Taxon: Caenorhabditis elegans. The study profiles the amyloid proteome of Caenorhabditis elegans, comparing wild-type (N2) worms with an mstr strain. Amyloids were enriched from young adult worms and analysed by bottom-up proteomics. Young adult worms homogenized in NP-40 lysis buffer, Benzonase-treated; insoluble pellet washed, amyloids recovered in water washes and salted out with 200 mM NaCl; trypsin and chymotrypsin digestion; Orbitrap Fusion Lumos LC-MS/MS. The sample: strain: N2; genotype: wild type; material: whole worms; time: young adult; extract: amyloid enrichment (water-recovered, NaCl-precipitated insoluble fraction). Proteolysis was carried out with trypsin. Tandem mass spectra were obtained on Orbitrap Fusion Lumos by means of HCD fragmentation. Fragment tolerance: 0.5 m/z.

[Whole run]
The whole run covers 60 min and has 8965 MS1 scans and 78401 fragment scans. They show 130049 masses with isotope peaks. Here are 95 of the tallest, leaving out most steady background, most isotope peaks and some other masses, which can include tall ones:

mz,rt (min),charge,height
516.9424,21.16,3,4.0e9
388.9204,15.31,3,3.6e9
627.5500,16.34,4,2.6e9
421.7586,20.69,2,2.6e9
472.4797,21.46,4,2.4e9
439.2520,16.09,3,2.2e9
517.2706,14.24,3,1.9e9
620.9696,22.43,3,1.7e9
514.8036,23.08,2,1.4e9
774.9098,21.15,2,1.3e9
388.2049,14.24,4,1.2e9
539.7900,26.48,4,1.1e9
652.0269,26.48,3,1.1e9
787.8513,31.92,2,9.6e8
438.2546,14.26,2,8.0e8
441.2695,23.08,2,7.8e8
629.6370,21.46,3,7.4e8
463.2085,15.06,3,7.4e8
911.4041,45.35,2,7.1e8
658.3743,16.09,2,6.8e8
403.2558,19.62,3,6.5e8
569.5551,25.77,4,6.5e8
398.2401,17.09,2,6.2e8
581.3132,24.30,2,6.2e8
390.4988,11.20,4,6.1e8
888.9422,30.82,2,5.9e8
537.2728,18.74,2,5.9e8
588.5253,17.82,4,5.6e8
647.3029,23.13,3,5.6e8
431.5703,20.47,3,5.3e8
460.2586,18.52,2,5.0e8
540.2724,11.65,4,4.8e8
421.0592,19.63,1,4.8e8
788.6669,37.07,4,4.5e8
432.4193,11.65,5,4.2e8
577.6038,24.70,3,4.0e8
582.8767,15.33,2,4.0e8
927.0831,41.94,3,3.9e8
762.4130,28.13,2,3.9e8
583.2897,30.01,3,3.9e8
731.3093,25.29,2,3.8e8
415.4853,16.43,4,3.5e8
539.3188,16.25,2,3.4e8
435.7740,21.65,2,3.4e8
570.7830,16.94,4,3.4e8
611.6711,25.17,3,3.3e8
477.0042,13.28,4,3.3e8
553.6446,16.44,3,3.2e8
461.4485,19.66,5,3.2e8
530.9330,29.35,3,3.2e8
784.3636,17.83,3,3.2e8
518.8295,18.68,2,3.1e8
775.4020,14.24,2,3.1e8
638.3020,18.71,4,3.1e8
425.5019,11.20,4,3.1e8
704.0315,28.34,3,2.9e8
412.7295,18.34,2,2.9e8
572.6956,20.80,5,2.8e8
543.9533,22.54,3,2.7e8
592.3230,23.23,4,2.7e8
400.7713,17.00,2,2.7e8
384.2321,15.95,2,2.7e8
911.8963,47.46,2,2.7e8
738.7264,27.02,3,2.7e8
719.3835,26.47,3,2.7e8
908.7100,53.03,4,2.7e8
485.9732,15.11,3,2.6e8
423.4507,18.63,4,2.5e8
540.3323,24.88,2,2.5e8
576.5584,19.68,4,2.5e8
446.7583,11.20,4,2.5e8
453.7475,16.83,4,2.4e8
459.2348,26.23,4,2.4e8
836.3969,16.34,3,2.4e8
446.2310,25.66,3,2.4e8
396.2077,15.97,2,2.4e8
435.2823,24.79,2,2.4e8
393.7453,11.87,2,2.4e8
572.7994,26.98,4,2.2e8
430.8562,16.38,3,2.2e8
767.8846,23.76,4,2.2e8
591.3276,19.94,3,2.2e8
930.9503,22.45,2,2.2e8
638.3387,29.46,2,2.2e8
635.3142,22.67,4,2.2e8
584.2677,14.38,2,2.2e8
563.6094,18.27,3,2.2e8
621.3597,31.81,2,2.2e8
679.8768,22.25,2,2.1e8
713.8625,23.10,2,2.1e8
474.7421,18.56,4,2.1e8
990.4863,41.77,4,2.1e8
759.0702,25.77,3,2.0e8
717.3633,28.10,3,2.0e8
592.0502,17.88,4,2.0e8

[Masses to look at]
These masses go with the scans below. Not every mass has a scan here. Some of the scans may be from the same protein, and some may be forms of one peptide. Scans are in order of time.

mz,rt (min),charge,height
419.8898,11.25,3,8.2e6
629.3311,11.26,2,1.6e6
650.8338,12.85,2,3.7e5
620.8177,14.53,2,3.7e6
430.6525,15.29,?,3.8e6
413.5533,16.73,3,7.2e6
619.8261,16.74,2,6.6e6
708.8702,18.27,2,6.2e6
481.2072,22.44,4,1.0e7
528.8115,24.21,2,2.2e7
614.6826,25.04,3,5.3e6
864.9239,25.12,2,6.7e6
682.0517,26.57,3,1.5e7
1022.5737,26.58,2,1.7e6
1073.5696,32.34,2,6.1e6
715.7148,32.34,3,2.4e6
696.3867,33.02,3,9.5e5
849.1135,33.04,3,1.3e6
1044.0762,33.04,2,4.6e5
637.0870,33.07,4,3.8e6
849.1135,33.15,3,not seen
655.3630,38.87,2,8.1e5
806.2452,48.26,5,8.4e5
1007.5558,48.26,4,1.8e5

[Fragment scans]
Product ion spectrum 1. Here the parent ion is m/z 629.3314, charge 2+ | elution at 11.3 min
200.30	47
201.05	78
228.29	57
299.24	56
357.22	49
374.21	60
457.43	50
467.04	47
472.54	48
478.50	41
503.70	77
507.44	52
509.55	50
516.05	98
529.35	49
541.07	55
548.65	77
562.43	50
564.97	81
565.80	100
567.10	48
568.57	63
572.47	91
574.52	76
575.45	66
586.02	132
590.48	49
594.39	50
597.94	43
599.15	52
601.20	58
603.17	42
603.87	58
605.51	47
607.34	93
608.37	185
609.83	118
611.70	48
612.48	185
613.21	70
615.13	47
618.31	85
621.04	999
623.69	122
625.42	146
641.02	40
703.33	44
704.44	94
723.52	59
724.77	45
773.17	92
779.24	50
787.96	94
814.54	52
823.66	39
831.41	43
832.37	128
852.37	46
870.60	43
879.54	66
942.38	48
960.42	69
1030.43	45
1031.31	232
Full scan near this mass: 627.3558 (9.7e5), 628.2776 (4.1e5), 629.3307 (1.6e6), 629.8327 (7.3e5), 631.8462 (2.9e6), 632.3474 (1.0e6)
Assigned peaks: 299.24 -> b3; 357.22 -> y3-NH3; 374.21 -> y3; 516.05 -> y9++; 565.80 -> y10++; 703.33 -> y6; 831.41 -> y7; 942.38 -> y8-NH3; 1030.43 -> y9
Match: QVAQQEAEKAR
Match confidence: almost certain

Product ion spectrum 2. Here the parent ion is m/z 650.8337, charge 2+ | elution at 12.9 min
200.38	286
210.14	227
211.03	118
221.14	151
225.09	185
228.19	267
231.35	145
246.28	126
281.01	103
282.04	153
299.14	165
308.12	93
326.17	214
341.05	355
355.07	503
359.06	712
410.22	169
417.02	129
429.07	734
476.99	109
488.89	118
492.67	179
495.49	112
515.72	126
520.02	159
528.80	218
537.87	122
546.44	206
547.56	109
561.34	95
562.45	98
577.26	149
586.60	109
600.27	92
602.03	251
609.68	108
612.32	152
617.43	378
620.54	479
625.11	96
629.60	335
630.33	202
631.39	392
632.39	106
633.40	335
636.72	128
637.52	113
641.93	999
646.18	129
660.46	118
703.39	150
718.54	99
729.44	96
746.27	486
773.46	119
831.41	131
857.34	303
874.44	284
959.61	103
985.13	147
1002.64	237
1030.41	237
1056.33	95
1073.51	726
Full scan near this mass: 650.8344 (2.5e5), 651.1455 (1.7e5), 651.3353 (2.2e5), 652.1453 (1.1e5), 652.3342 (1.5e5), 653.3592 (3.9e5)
Against scan 1, the neutral mass is about 43.00 Da heavier. Shared peaks include that scan's b3. Shifted by that mass: scan 1's y6 to 746.27, y7 to 874.44, y9 to 1073.51.
Assigned peaks: 210.14 -> b2-H2O; 228.19 -> b2; 246.28 -> y2; 299.14 -> b3; 410.22 -> b4-NH3; 546.44 -> y4; 617.43 -> y5; 641.93 -> precursor-H2O++; 729.44 -> y6-NH3; 746.27 -> y6; 874.44 -> y7; 1002.64 -> y8; 1073.51 -> y9
Match: QVAQQEAEK(carb)AR
Match confidence: highly likely

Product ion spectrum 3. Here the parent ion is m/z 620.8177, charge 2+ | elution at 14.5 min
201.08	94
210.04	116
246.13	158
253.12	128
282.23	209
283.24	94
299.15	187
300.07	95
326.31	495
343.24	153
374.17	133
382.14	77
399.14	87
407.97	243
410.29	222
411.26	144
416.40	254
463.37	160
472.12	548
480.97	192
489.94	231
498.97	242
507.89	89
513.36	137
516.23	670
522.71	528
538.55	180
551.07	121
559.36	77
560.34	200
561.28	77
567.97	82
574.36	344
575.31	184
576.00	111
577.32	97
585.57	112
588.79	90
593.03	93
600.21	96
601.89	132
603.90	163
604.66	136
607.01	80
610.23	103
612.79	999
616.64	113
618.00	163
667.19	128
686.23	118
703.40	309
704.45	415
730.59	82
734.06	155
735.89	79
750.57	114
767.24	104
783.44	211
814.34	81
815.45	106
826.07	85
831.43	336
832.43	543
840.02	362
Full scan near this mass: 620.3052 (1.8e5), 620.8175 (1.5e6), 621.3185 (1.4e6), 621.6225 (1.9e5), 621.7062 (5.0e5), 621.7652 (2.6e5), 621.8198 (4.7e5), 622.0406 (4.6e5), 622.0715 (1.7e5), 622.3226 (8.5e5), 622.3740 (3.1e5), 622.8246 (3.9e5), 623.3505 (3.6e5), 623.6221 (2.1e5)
Compared with scan 1, the neutral mass is about 17.03 Da lighter. The peaks in common include scan 1's y3, y6, y7 and y9++. Moved by the same mass: scan 1's b3 to 282.23.
Assigned peaks: 246.13 -> y2; 282.23 -> b3; 374.17 -> y3; 382.14 -> a4; 410.29 -> b4; 416.40 -> y7++; 516.23 -> y9++; 574.36 -> y5; 703.40 -> y6; 831.43 -> y7
Match: (pyro)-QVAQQEAEKAR
Match confidence: almost certain

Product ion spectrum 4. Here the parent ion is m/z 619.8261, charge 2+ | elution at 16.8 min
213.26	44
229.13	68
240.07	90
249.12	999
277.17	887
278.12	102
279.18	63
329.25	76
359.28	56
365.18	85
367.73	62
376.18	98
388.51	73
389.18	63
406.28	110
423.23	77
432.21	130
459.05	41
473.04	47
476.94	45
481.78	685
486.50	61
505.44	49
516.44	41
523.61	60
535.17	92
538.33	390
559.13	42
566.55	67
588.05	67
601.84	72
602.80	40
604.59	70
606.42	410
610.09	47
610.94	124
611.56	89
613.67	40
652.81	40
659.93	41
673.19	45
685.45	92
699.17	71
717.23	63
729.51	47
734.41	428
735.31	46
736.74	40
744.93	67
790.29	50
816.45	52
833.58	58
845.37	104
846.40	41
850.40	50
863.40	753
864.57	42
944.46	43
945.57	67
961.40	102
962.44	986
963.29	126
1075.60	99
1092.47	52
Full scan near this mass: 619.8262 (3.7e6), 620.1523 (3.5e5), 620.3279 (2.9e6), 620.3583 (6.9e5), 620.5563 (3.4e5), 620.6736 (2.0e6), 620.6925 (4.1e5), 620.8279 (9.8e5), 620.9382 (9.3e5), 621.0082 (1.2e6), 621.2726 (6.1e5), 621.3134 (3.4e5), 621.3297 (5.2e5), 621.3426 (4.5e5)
Assigned peaks: 249.12 -> a2; 277.17 -> b2; 278.12 -> y2; 367.73 -> y6++; 376.18 -> b3; 389.18 -> y3-NH3; 406.28 -> y3; 432.21 -> y7++; 481.78 -> y8++; 535.17 -> y4; 538.33 -> y9++; 606.42 -> y5; 610.94 -> precursor-H2O++; 611.56 -> precursor-NH3++; 734.41 -> y6; 735.31 -> y6 isotope; 816.45 -> b7-NH3; 845.37 -> y7-H2O; 863.40 -> y7; 864.57 -> y7 isotope; 961.40 -> b8; 962.44 -> y8; 963.29 -> y8 isotope; 1075.60 -> y9; 1092.47 -> b9
Match: YLVEKAEQMK
Match confidence: almost certain

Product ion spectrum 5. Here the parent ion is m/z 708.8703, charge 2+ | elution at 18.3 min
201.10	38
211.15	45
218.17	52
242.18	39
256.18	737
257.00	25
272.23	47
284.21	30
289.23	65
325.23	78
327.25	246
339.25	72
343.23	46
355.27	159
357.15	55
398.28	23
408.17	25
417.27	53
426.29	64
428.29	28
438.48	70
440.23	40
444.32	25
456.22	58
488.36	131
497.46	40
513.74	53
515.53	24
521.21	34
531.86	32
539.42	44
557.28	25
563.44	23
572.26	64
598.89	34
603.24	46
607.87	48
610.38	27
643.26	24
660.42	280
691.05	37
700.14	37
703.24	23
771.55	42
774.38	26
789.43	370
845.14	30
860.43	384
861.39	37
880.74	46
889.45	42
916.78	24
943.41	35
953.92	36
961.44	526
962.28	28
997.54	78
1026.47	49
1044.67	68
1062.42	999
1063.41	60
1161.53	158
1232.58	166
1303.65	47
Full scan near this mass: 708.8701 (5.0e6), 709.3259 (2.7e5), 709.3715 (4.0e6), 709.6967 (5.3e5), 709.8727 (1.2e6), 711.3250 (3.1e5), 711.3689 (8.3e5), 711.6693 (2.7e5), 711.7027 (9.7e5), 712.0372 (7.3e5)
Assigned peaks: 201.10 -> y2-NH3; 218.17 -> y2; 256.18 -> b3; 272.23 -> y3-NH3; 289.23 -> y3; 327.25 -> a4; 355.27 -> b4; 417.27 -> y4; 428.29 -> a5; 456.22 -> b5; 488.36 -> y5; 531.86 -> y11++; 539.42 -> b6-H2O; 557.28 -> b6; 603.24 -> y6; 610.38 -> b7-H2O; 660.42 -> y7; 789.43 -> y8; 860.43 -> y9; 861.39 -> y9 isotope; 943.41 -> y10-H2O; 961.44 -> y10; 962.28 -> y10 isotope; 1062.42 -> y11; 1063.41 -> y11 isotope; 1161.53 -> y12; 1232.58 -> y13; 1303.65 -> y14
Match: IAAVTTAEGDAQAAK
Match confidence: almost certain

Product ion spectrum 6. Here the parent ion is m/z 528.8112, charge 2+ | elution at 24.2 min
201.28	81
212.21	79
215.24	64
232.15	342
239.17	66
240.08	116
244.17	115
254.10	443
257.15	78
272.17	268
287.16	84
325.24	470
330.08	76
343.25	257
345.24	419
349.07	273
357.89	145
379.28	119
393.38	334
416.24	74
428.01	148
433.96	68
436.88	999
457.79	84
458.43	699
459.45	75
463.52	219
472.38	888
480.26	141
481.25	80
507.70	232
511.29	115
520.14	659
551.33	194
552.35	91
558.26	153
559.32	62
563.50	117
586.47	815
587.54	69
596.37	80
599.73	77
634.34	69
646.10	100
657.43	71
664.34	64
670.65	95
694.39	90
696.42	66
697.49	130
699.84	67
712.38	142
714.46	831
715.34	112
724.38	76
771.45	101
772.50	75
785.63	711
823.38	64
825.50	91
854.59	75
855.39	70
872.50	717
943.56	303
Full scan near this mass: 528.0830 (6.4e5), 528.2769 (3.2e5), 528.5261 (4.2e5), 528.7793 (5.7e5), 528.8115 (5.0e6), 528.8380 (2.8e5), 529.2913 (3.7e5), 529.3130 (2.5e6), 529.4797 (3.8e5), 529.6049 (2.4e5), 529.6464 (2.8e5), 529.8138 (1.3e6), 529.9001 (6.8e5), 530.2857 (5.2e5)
Assigned peaks: 232.15 -> y2; 244.17 -> a3; 254.10 -> b3-H2O; 272.17 -> b3; 325.24 -> b4-H2O; 343.25 -> b4; 345.24 -> y3; 357.89 -> y6++; 393.38 -> y7++; 436.88 -> y8++; 458.43 -> y4; 459.45 -> y4 isotope; 472.38 -> y9++; 520.14 -> precursor-H2O++; 586.47 -> y5; 587.54 -> y5 isotope; 694.39 -> b7-H2O; 696.42 -> y6-H2O; 697.49 -> y6-NH3; 712.38 -> b7; 714.46 -> y6; 715.34 -> y6 isotope; 785.63 -> y7; 825.50 -> b8; 872.50 -> y8; 943.56 -> y9
Match: (ac)-AASAQKLLGR
Match confidence: almost certain

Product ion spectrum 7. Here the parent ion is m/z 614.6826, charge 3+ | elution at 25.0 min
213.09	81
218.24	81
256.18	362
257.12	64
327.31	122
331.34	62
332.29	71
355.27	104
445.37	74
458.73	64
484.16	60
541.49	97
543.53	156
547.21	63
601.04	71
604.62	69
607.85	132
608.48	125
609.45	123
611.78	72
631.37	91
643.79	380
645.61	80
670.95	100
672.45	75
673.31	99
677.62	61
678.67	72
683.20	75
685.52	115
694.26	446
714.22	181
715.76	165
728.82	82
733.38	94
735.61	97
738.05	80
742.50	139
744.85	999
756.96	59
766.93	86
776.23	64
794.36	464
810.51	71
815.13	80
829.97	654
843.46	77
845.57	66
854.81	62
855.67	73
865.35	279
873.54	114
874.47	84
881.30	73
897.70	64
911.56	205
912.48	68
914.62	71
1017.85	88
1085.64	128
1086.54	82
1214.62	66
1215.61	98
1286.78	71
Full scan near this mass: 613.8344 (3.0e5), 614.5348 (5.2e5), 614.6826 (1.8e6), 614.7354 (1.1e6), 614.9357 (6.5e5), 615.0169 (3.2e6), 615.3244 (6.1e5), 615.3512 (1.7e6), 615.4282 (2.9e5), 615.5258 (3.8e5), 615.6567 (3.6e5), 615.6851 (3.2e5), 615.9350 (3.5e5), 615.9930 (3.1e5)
Relative to scan 5, the neutral mass is about 425.30 Da heavier. Recurring here: that scan's b3, b4 and y2. Shifted by that mass, divided by the ion's charge: scan 5's y7 to 1085.64 (y11 here), y8 to 1214.62 (y12 here), y11++ to 744.85 (y15++ here).
Assigned peaks: 218.24 -> y2; 256.18 -> b3; 331.34 -> y3; 355.27 -> b4; 543.53 -> y11++; 607.85 -> y12++; 643.79 -> y13++; 694.26 -> y14++; 735.61 -> y15-H2O++; 744.85 -> y15++; 794.36 -> y16++; 865.35 -> y18++; 1085.64 -> y11; 1086.54 -> y11 isotope; 1214.62 -> y12
Match: IAAVTTAEGDAQAAKLLAK
Match confidence: almost certain

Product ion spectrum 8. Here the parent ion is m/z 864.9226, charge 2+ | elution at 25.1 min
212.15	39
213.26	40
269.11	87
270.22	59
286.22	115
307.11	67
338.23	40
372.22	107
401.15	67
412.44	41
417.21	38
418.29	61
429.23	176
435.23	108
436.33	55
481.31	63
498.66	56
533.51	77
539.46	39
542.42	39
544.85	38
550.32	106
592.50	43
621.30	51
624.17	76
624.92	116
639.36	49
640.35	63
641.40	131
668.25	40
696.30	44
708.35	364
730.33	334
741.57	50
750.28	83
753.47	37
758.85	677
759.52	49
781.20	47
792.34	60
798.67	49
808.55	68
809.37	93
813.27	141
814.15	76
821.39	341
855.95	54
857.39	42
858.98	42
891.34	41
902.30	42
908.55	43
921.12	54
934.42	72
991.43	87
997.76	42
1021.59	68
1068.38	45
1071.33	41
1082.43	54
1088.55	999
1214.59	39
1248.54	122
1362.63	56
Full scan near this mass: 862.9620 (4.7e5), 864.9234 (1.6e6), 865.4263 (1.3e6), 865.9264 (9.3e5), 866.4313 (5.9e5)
Assigned peaks: 213.26 -> b2; 270.22 -> b3; 307.11 -> y2; 417.21 -> y3-H2O; 435.23 -> y3; 481.31 -> b5; 544.85 -> y10++; 550.32 -> y4; 621.30 -> y5; 624.92 -> y11++; 641.40 -> b6; 708.35 -> y6; 730.33 -> y13++; 758.85 -> y14++; 808.55 -> y15++; 821.39 -> y7; 855.95 -> precursor-H2O++; 908.55 -> b9; 934.42 -> y8; 991.43 -> y9; 1021.59 -> b10; 1088.55 -> y10; 1248.54 -> y11; 1362.63 -> y12
Match: LVGPNC(cam)PGIISADQC(cam)K
Match confidence: almost certain

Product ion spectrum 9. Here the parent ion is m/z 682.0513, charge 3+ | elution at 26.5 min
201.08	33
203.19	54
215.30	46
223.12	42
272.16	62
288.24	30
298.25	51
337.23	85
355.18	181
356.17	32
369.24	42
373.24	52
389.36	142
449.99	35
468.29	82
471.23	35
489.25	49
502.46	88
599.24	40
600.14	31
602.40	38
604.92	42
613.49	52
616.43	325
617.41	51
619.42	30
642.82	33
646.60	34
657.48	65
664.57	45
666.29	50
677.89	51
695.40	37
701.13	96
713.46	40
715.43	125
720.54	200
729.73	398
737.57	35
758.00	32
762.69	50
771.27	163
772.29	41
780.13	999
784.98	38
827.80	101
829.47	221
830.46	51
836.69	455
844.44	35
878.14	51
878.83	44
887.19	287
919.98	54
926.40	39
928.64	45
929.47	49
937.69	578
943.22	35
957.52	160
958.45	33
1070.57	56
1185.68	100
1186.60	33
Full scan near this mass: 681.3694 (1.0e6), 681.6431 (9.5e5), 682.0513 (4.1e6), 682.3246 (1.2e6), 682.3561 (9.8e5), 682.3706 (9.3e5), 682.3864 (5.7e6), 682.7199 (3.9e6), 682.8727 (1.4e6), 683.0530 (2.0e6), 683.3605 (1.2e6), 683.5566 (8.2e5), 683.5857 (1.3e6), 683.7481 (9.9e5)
Assigned peaks: 272.16 -> b3; 288.24 -> y2; 355.18 -> b4-H2O; 356.17 -> b4-H2O isotope; 373.24 -> b4; 389.36 -> y3; 468.29 -> b5-H2O; 502.46 -> y4; 616.43 -> y5; 617.41 -> y5 isotope; 657.48 -> y11++; 701.13 -> y12++; 713.46 -> b8-H2O; 715.43 -> y6; 720.54 -> y13-H2O++; 729.73 -> y13++; 780.13 -> y14++; 829.47 -> y7; 830.46 -> y7 isotope; 836.69 -> y15++; 887.19 -> y16++; 937.69 -> y17++; 957.52 -> y8; 958.45 -> y8 isotope; 1185.68 -> y10; 1186.60 -> y10 isotope
Match: AVTTITGSKDLQNVNITLR
Match confidence: almost certain

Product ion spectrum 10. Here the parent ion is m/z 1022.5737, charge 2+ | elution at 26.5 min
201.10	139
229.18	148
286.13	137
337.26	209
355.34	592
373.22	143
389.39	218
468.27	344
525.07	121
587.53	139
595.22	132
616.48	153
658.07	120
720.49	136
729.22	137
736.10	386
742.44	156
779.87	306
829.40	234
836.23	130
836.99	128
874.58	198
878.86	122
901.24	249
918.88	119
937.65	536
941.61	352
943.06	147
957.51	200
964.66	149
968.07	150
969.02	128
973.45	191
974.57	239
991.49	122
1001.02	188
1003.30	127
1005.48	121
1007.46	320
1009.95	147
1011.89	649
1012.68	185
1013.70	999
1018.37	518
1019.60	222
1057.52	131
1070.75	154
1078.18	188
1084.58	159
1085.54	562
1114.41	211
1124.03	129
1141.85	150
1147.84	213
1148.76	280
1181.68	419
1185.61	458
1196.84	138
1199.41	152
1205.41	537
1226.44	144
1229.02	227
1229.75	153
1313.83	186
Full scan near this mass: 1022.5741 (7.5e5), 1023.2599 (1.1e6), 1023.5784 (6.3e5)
The same neutral mass as scan 9, in a different charge state and at about the same time. The peaks in common include that scan's b4, y3, y5, y7, y8, y10, y14++ and y17++.
Assigned peaks: 355.34 -> b4-H2O; 373.22 -> b4; 389.39 -> y3; 468.27 -> b5-H2O; 587.53 -> b6; 616.48 -> y5; 779.87 -> y14++; 829.40 -> y7; 937.65 -> y17++; 957.51 -> y8; 974.57 -> b10; 1013.70 -> precursor-H2O++; 1070.75 -> y9; 1185.61 -> y10; 1313.83 -> y11
Match: AVTTITGSKDLQNVNITLR
Match confidence: almost certain

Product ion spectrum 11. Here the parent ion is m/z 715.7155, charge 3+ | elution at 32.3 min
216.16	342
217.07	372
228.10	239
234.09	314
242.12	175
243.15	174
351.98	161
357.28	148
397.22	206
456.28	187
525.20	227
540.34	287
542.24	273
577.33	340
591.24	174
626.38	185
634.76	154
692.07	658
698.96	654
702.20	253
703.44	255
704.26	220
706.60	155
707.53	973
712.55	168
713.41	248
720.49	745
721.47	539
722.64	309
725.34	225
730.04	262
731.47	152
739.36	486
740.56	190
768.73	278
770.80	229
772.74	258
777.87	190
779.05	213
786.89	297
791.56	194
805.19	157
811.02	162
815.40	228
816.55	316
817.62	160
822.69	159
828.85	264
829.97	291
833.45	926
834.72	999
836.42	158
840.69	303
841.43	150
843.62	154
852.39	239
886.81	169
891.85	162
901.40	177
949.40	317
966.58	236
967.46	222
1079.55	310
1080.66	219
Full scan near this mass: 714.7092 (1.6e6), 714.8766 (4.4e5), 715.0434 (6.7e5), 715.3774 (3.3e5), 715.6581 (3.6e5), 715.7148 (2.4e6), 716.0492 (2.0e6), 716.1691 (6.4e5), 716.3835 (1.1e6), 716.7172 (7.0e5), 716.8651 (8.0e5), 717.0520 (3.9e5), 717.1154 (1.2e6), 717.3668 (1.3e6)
Assigned peaks: 234.09 -> y2; 357.28 -> b3; 456.28 -> b4; 540.34 -> b5-NH3; 703.44 -> b6-NH3; 720.49 -> b6; 730.04 -> b13++; 786.89 -> b14++; 815.40 -> b7-H2O; 833.45 -> b7
Match: NKNVTYLPGNQQTLLNLQS
Match confidence: more likely than not

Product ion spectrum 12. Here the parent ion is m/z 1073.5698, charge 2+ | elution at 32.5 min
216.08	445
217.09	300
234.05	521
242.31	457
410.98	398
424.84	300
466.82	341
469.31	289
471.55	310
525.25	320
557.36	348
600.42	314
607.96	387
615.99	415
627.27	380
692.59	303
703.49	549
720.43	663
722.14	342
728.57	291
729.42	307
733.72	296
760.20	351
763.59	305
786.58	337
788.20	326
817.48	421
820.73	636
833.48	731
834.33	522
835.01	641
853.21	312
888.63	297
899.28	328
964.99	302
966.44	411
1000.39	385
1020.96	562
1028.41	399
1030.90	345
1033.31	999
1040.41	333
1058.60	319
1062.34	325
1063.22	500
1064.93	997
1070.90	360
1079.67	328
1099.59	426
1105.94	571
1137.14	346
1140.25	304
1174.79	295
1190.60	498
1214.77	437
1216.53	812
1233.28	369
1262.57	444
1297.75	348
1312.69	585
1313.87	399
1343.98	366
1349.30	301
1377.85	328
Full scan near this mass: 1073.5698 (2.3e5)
Assigned peaks: 234.05 -> y2; 557.36 -> b5; 720.43 -> b6; 833.48 -> b7; 1312.69 -> y12; 1313.87 -> y12 isotope
Match: NKNVTYLPGNQQTLLNLQS as its M+1 isotope
Match confidence: highly likely

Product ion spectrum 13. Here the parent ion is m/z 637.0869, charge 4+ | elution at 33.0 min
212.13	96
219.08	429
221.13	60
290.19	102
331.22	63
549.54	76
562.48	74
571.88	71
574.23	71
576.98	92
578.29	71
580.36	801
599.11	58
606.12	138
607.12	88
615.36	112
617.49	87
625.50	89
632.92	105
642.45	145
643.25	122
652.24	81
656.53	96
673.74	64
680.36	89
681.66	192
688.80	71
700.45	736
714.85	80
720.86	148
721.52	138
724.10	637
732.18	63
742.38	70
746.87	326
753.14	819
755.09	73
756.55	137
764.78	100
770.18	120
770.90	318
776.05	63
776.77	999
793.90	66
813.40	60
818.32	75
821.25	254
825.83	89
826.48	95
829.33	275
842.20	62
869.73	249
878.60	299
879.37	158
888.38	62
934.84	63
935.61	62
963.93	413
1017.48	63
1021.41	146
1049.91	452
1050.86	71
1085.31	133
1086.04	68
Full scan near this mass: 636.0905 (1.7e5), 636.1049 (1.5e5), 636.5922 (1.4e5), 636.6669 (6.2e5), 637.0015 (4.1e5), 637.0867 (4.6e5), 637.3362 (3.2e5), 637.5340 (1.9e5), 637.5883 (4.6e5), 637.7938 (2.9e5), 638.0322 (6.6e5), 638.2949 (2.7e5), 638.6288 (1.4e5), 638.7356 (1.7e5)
Assigned peaks: 219.08 -> b2; 290.19 -> b3; 617.49 -> y5; 632.92 -> precursor-H2O++++; 700.45 -> y19+++; 724.10 -> y20+++; 753.14 -> y21+++; 764.78 -> y13++ or b15++; 776.77 -> y22+++; 825.83 -> y23+++; 829.33 -> y14++ or b16++; 869.73 -> y15-H2O++; 878.60 -> y15++; 888.38 -> y8; 963.93 -> y17++; 1017.48 -> y9; 1049.91 -> y19++; 1085.31 -> y20++; 1086.04 -> b21++
Match: AFASAGDGLVELRKIEAAEEIAER
Match confidence: almost certain

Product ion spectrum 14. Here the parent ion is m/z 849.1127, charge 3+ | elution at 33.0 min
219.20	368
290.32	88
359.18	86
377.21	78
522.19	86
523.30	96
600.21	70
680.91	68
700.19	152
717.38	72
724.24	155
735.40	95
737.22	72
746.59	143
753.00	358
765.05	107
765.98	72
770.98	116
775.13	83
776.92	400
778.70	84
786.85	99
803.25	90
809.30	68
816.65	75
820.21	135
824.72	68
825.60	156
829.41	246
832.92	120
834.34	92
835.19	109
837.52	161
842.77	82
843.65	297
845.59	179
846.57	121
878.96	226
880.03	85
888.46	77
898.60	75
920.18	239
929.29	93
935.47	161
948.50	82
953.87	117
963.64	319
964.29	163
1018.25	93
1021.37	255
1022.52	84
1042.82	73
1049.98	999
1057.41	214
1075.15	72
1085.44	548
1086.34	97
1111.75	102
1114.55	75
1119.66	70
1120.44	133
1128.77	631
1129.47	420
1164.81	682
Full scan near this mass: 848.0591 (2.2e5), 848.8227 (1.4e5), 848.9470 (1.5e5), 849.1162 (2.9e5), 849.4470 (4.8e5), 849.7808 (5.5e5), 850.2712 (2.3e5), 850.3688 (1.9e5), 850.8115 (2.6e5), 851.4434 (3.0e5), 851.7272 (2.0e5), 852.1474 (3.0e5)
The same neutral mass as scan 13, in a different charge state and at about the same time. The peaks in common include that scan's b3, y8, y15++, y17++, y19++, y20++, y21+++ and y23+++.
Assigned peaks: 219.20 -> b2; 290.32 -> b3; 359.18 -> b4-H2O; 377.21 -> b4; 600.21 -> y5-NH3; 700.19 -> y19+++ or b14-NH3++; 753.00 -> y21+++; 825.60 -> y23+++; 829.41 -> b16++ or y14++; 878.96 -> y15++; 888.46 -> y8; 935.47 -> y16++; 963.64 -> y17++; 1021.37 -> y18++; 1049.98 -> y19++; 1085.44 -> y20++; 1119.66 -> y21-H2O++; 1128.77 -> y21++
Match: AFASAGDGLVELRKIEAAEEIAER
Match confidence: almost certain

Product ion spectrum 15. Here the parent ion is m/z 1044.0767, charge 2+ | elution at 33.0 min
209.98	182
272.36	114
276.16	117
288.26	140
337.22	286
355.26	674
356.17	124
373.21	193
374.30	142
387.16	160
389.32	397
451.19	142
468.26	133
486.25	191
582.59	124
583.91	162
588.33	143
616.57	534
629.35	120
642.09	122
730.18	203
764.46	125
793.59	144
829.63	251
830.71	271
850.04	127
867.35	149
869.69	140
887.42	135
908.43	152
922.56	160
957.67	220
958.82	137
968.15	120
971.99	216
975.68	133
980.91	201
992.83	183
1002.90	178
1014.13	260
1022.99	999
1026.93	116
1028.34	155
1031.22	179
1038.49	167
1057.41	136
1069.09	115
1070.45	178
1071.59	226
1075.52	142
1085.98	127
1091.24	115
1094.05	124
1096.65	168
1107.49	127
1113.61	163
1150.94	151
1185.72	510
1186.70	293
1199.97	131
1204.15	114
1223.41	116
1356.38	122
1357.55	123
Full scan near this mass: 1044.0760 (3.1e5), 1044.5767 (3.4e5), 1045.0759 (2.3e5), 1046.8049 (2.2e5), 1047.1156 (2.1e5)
Against scan 10, the neutral mass is about 43.01 Da heavier. The peaks in common include that scan's b4, y3, y5, y7, y8 and y10.
Assigned peaks: 272.36 -> b3; 288.26 -> y2; 355.26 -> b4-H2O; 356.17 -> b4-H2O isotope; 373.21 -> b4; 389.32 -> y3; 468.26 -> b5-H2O; 486.25 -> b5; 616.57 -> y5; 829.63 -> y7; 957.67 -> y8; 958.82 -> y8 isotope; 1113.61 -> b11-NH3; 1185.72 -> y10; 1186.70 -> y10 isotope
Match: AVTTITGSK(carb)DLQNVNITLR
Match confidence: highly likely

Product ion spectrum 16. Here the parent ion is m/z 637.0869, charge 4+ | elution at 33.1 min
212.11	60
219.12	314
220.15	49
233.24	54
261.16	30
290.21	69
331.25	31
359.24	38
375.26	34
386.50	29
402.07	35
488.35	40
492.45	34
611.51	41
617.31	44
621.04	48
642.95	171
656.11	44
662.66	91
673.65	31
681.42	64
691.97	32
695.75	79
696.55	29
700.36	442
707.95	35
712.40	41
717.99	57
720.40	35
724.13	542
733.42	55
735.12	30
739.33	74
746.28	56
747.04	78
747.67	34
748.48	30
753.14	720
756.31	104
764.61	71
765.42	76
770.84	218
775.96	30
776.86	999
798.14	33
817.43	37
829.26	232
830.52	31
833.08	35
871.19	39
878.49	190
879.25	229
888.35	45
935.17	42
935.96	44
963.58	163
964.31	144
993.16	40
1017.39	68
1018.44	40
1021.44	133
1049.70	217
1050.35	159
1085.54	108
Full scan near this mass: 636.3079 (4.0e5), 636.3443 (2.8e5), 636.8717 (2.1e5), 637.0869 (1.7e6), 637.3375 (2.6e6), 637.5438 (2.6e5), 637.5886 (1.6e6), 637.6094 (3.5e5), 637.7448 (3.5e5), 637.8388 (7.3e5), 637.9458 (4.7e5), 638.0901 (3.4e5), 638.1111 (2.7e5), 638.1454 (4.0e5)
The same precursor as scan 13 and at about the same time. Recurring here: that scan's y15++, y17++, y19++, y19+++, y20++, y20+++, y21+++ and y22+++.
Assigned peaks: 219.12 -> b2; 290.21 -> b3; 359.24 -> b4-H2O; 375.26 -> y3; 488.35 -> y4; 617.31 -> y5; 642.95 -> y17+++; 700.36 -> y19+++; 707.95 -> y12++; 724.13 -> y20+++; 746.28 -> y6; 753.14 -> y21+++; 764.61 -> y13++; 776.86 -> y22+++; 817.43 -> y7; 829.26 -> y14++ or b16++; 878.49 -> y15++; 888.35 -> y8; 935.17 -> y16++; 963.58 -> y17++; 1017.39 -> y9; 1021.44 -> y18++; 1049.70 -> y19++; 1085.54 -> y20++
Match: AFASAGDGLVELRKIEAAEEIAER
Match confidence: almost certain

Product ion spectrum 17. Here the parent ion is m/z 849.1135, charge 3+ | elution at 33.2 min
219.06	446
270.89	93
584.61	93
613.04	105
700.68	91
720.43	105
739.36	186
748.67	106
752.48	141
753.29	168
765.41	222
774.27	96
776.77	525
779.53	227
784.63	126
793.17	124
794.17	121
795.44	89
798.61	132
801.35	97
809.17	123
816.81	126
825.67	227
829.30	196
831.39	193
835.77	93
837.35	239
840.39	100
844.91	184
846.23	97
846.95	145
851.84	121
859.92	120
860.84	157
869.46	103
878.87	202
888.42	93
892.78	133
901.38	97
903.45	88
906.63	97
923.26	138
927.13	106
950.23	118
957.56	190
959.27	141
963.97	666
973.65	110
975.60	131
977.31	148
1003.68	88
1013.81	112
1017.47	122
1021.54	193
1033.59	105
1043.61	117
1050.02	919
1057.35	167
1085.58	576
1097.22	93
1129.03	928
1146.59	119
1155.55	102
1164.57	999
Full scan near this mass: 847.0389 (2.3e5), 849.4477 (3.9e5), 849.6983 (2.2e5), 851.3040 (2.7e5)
Same neutral mass as scan 13, in a different charge state and at about the same time. Shared peaks include that scan's b2, y8, y9, y15++, y17++, y19++, y22+++ and y23+++.
Assigned peaks: 219.06 -> b2; 776.77 -> y22+++; 825.67 -> y23+++; 829.30 -> y14++ or b16++; 878.87 -> y15++; 888.42 -> y8; 963.97 -> y17++; 1017.47 -> y9; 1050.02 -> y19++; 1129.03 -> y21++; 1164.57 -> y22++
Match: AFASAGDGLVELRKIEAAEEIAER
Match confidence: highly likely

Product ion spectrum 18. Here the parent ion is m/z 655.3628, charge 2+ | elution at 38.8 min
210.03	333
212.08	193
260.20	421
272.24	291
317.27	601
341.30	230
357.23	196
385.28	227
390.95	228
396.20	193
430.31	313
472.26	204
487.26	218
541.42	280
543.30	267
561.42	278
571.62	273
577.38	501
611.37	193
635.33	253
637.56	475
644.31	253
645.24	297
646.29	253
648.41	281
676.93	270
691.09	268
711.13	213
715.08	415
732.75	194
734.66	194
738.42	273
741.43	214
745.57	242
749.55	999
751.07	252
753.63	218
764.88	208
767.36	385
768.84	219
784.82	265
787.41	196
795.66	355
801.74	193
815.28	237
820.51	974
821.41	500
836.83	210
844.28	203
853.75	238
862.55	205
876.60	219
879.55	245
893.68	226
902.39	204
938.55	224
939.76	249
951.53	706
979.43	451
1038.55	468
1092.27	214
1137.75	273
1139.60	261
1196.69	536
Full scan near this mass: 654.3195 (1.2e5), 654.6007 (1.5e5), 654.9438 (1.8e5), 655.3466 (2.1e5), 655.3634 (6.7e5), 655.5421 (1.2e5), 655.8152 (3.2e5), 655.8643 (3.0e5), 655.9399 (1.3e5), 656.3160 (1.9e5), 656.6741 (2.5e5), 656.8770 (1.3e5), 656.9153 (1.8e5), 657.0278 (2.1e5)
Assigned peaks: 260.20 -> y2; 272.24 -> b3; 317.27 -> y3; 430.31 -> y4; 472.26 -> b5-H2O; 543.30 -> b6-H2O; 561.42 -> b6 or y11-H2O++; 577.38 -> y5; 644.31 -> b7-H2O; 648.41 -> y6; 749.55 -> y7; 820.51 -> y8; 821.41 -> y8 isotope; 951.53 -> y9; 1038.55 -> y10; 1139.60 -> y11; 1196.69 -> y12
Match: LGTSMATAFLGKI
Match confidence: almost certain

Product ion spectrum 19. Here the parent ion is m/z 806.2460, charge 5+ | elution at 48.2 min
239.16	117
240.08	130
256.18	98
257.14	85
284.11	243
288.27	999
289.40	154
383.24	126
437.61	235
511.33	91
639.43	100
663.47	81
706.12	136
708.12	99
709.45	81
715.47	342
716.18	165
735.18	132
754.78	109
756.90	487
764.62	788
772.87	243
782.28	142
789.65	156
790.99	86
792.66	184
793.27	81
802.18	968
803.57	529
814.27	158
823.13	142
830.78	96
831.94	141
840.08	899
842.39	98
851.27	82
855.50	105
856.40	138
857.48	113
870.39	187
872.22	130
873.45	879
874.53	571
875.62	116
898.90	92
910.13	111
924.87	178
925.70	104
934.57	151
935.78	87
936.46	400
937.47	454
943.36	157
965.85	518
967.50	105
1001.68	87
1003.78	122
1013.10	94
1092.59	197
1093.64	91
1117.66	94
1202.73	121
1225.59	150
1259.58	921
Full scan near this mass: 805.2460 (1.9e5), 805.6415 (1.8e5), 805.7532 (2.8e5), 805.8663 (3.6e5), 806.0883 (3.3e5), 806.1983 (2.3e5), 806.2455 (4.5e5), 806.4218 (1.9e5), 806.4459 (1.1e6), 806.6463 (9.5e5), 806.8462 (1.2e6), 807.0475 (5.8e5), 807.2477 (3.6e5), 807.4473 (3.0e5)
Assigned peaks: 256.18 -> a3; 284.11 -> b3; 288.27 -> y2; 756.90 -> y12++; 855.50 -> y7-H2O or y22+++; 873.45 -> y7; 874.53 -> y7 isotope; 936.46 -> b8; 1001.68 -> y8; 1092.59 -> b10; 1093.64 -> b10 isotope
Match: AVIFDRFSGVKNEVVGEGTHFLIPWVQKPIIFDIR
Match confidence: almost certain

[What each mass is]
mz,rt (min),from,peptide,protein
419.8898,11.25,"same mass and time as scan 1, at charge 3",QVAQQEAEKAR,phb-1
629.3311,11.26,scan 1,QVAQQEAEKAR,phb-1
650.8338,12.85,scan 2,QVAQQEAEK(carb)AR,phb-1
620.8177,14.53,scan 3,(pyro)-QVAQQEAEKAR,phb-1
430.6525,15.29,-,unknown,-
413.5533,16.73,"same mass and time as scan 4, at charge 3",YLVEKAEQMK,phb-1
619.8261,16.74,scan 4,YLVEKAEQMK,phb-1
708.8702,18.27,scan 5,IAAVTTAEGDAQAAK,phb-1
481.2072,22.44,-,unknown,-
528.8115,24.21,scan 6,(ac)-AASAQKLLGR,phb-1
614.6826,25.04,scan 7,IAAVTTAEGDAQAAKLLAK,phb-1
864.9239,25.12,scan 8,LVGPNC(cam)PGIISADQC(cam)K,sucl-1
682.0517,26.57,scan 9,AVTTITGSKDLQNVNITLR,phb-1
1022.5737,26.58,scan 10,AVTTITGSKDLQNVNITLR,phb-1
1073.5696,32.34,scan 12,NKNVTYLPGNQQTLLNLQS as its M+1 isotope,phb-1
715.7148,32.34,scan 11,NKNVTYLPGNQQTLLNLQS (uncertain),"phb-1, if the peptide is right"
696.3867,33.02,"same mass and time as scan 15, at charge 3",AVTTITGSK(carb)DLQNVNITLR,phb-1
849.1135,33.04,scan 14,AFASAGDGLVELRKIEAAEEIAER,phb-1
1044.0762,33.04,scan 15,AVTTITGSK(carb)DLQNVNITLR,phb-1
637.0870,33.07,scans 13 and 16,AFASAGDGLVELRKIEAAEEIAER,phb-1
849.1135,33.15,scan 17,AFASAGDGLVELRKIEAAEEIAER,phb-1
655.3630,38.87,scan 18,LGTSMATAFLGKI,sucl-1
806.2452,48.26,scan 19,AVIFDRFSGVKNEVVGEGTHFLIPWVQKPIIFDIR,phb-1
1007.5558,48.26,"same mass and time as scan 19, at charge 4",AVIFDRFSGVKNEVVGEGTHFLIPWVQKPIIFDIR,phb-1

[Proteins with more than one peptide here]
- Scans 1, 2, 3, 4, 5, 6, 7, 9, 10, 12, 13, 14, 15, 16, 17 and 19: 9 peptides of Mitochondrial prohibitin complex protein 1 (phb-1, Q9BKU4). These scans cover residues 2-11, 39-73, 78-96, 190-253 and 257-275 of its 275 residues. Scan 11 may belong here too.
- Scans 8 and 18: 2 peptides of Succinate--CoA ligase [ADP/GDP-forming] subunit alpha, mitochondrial (sucl-1, P53596). These scans cover residues 145-160 and 310-322 of its 322 residues.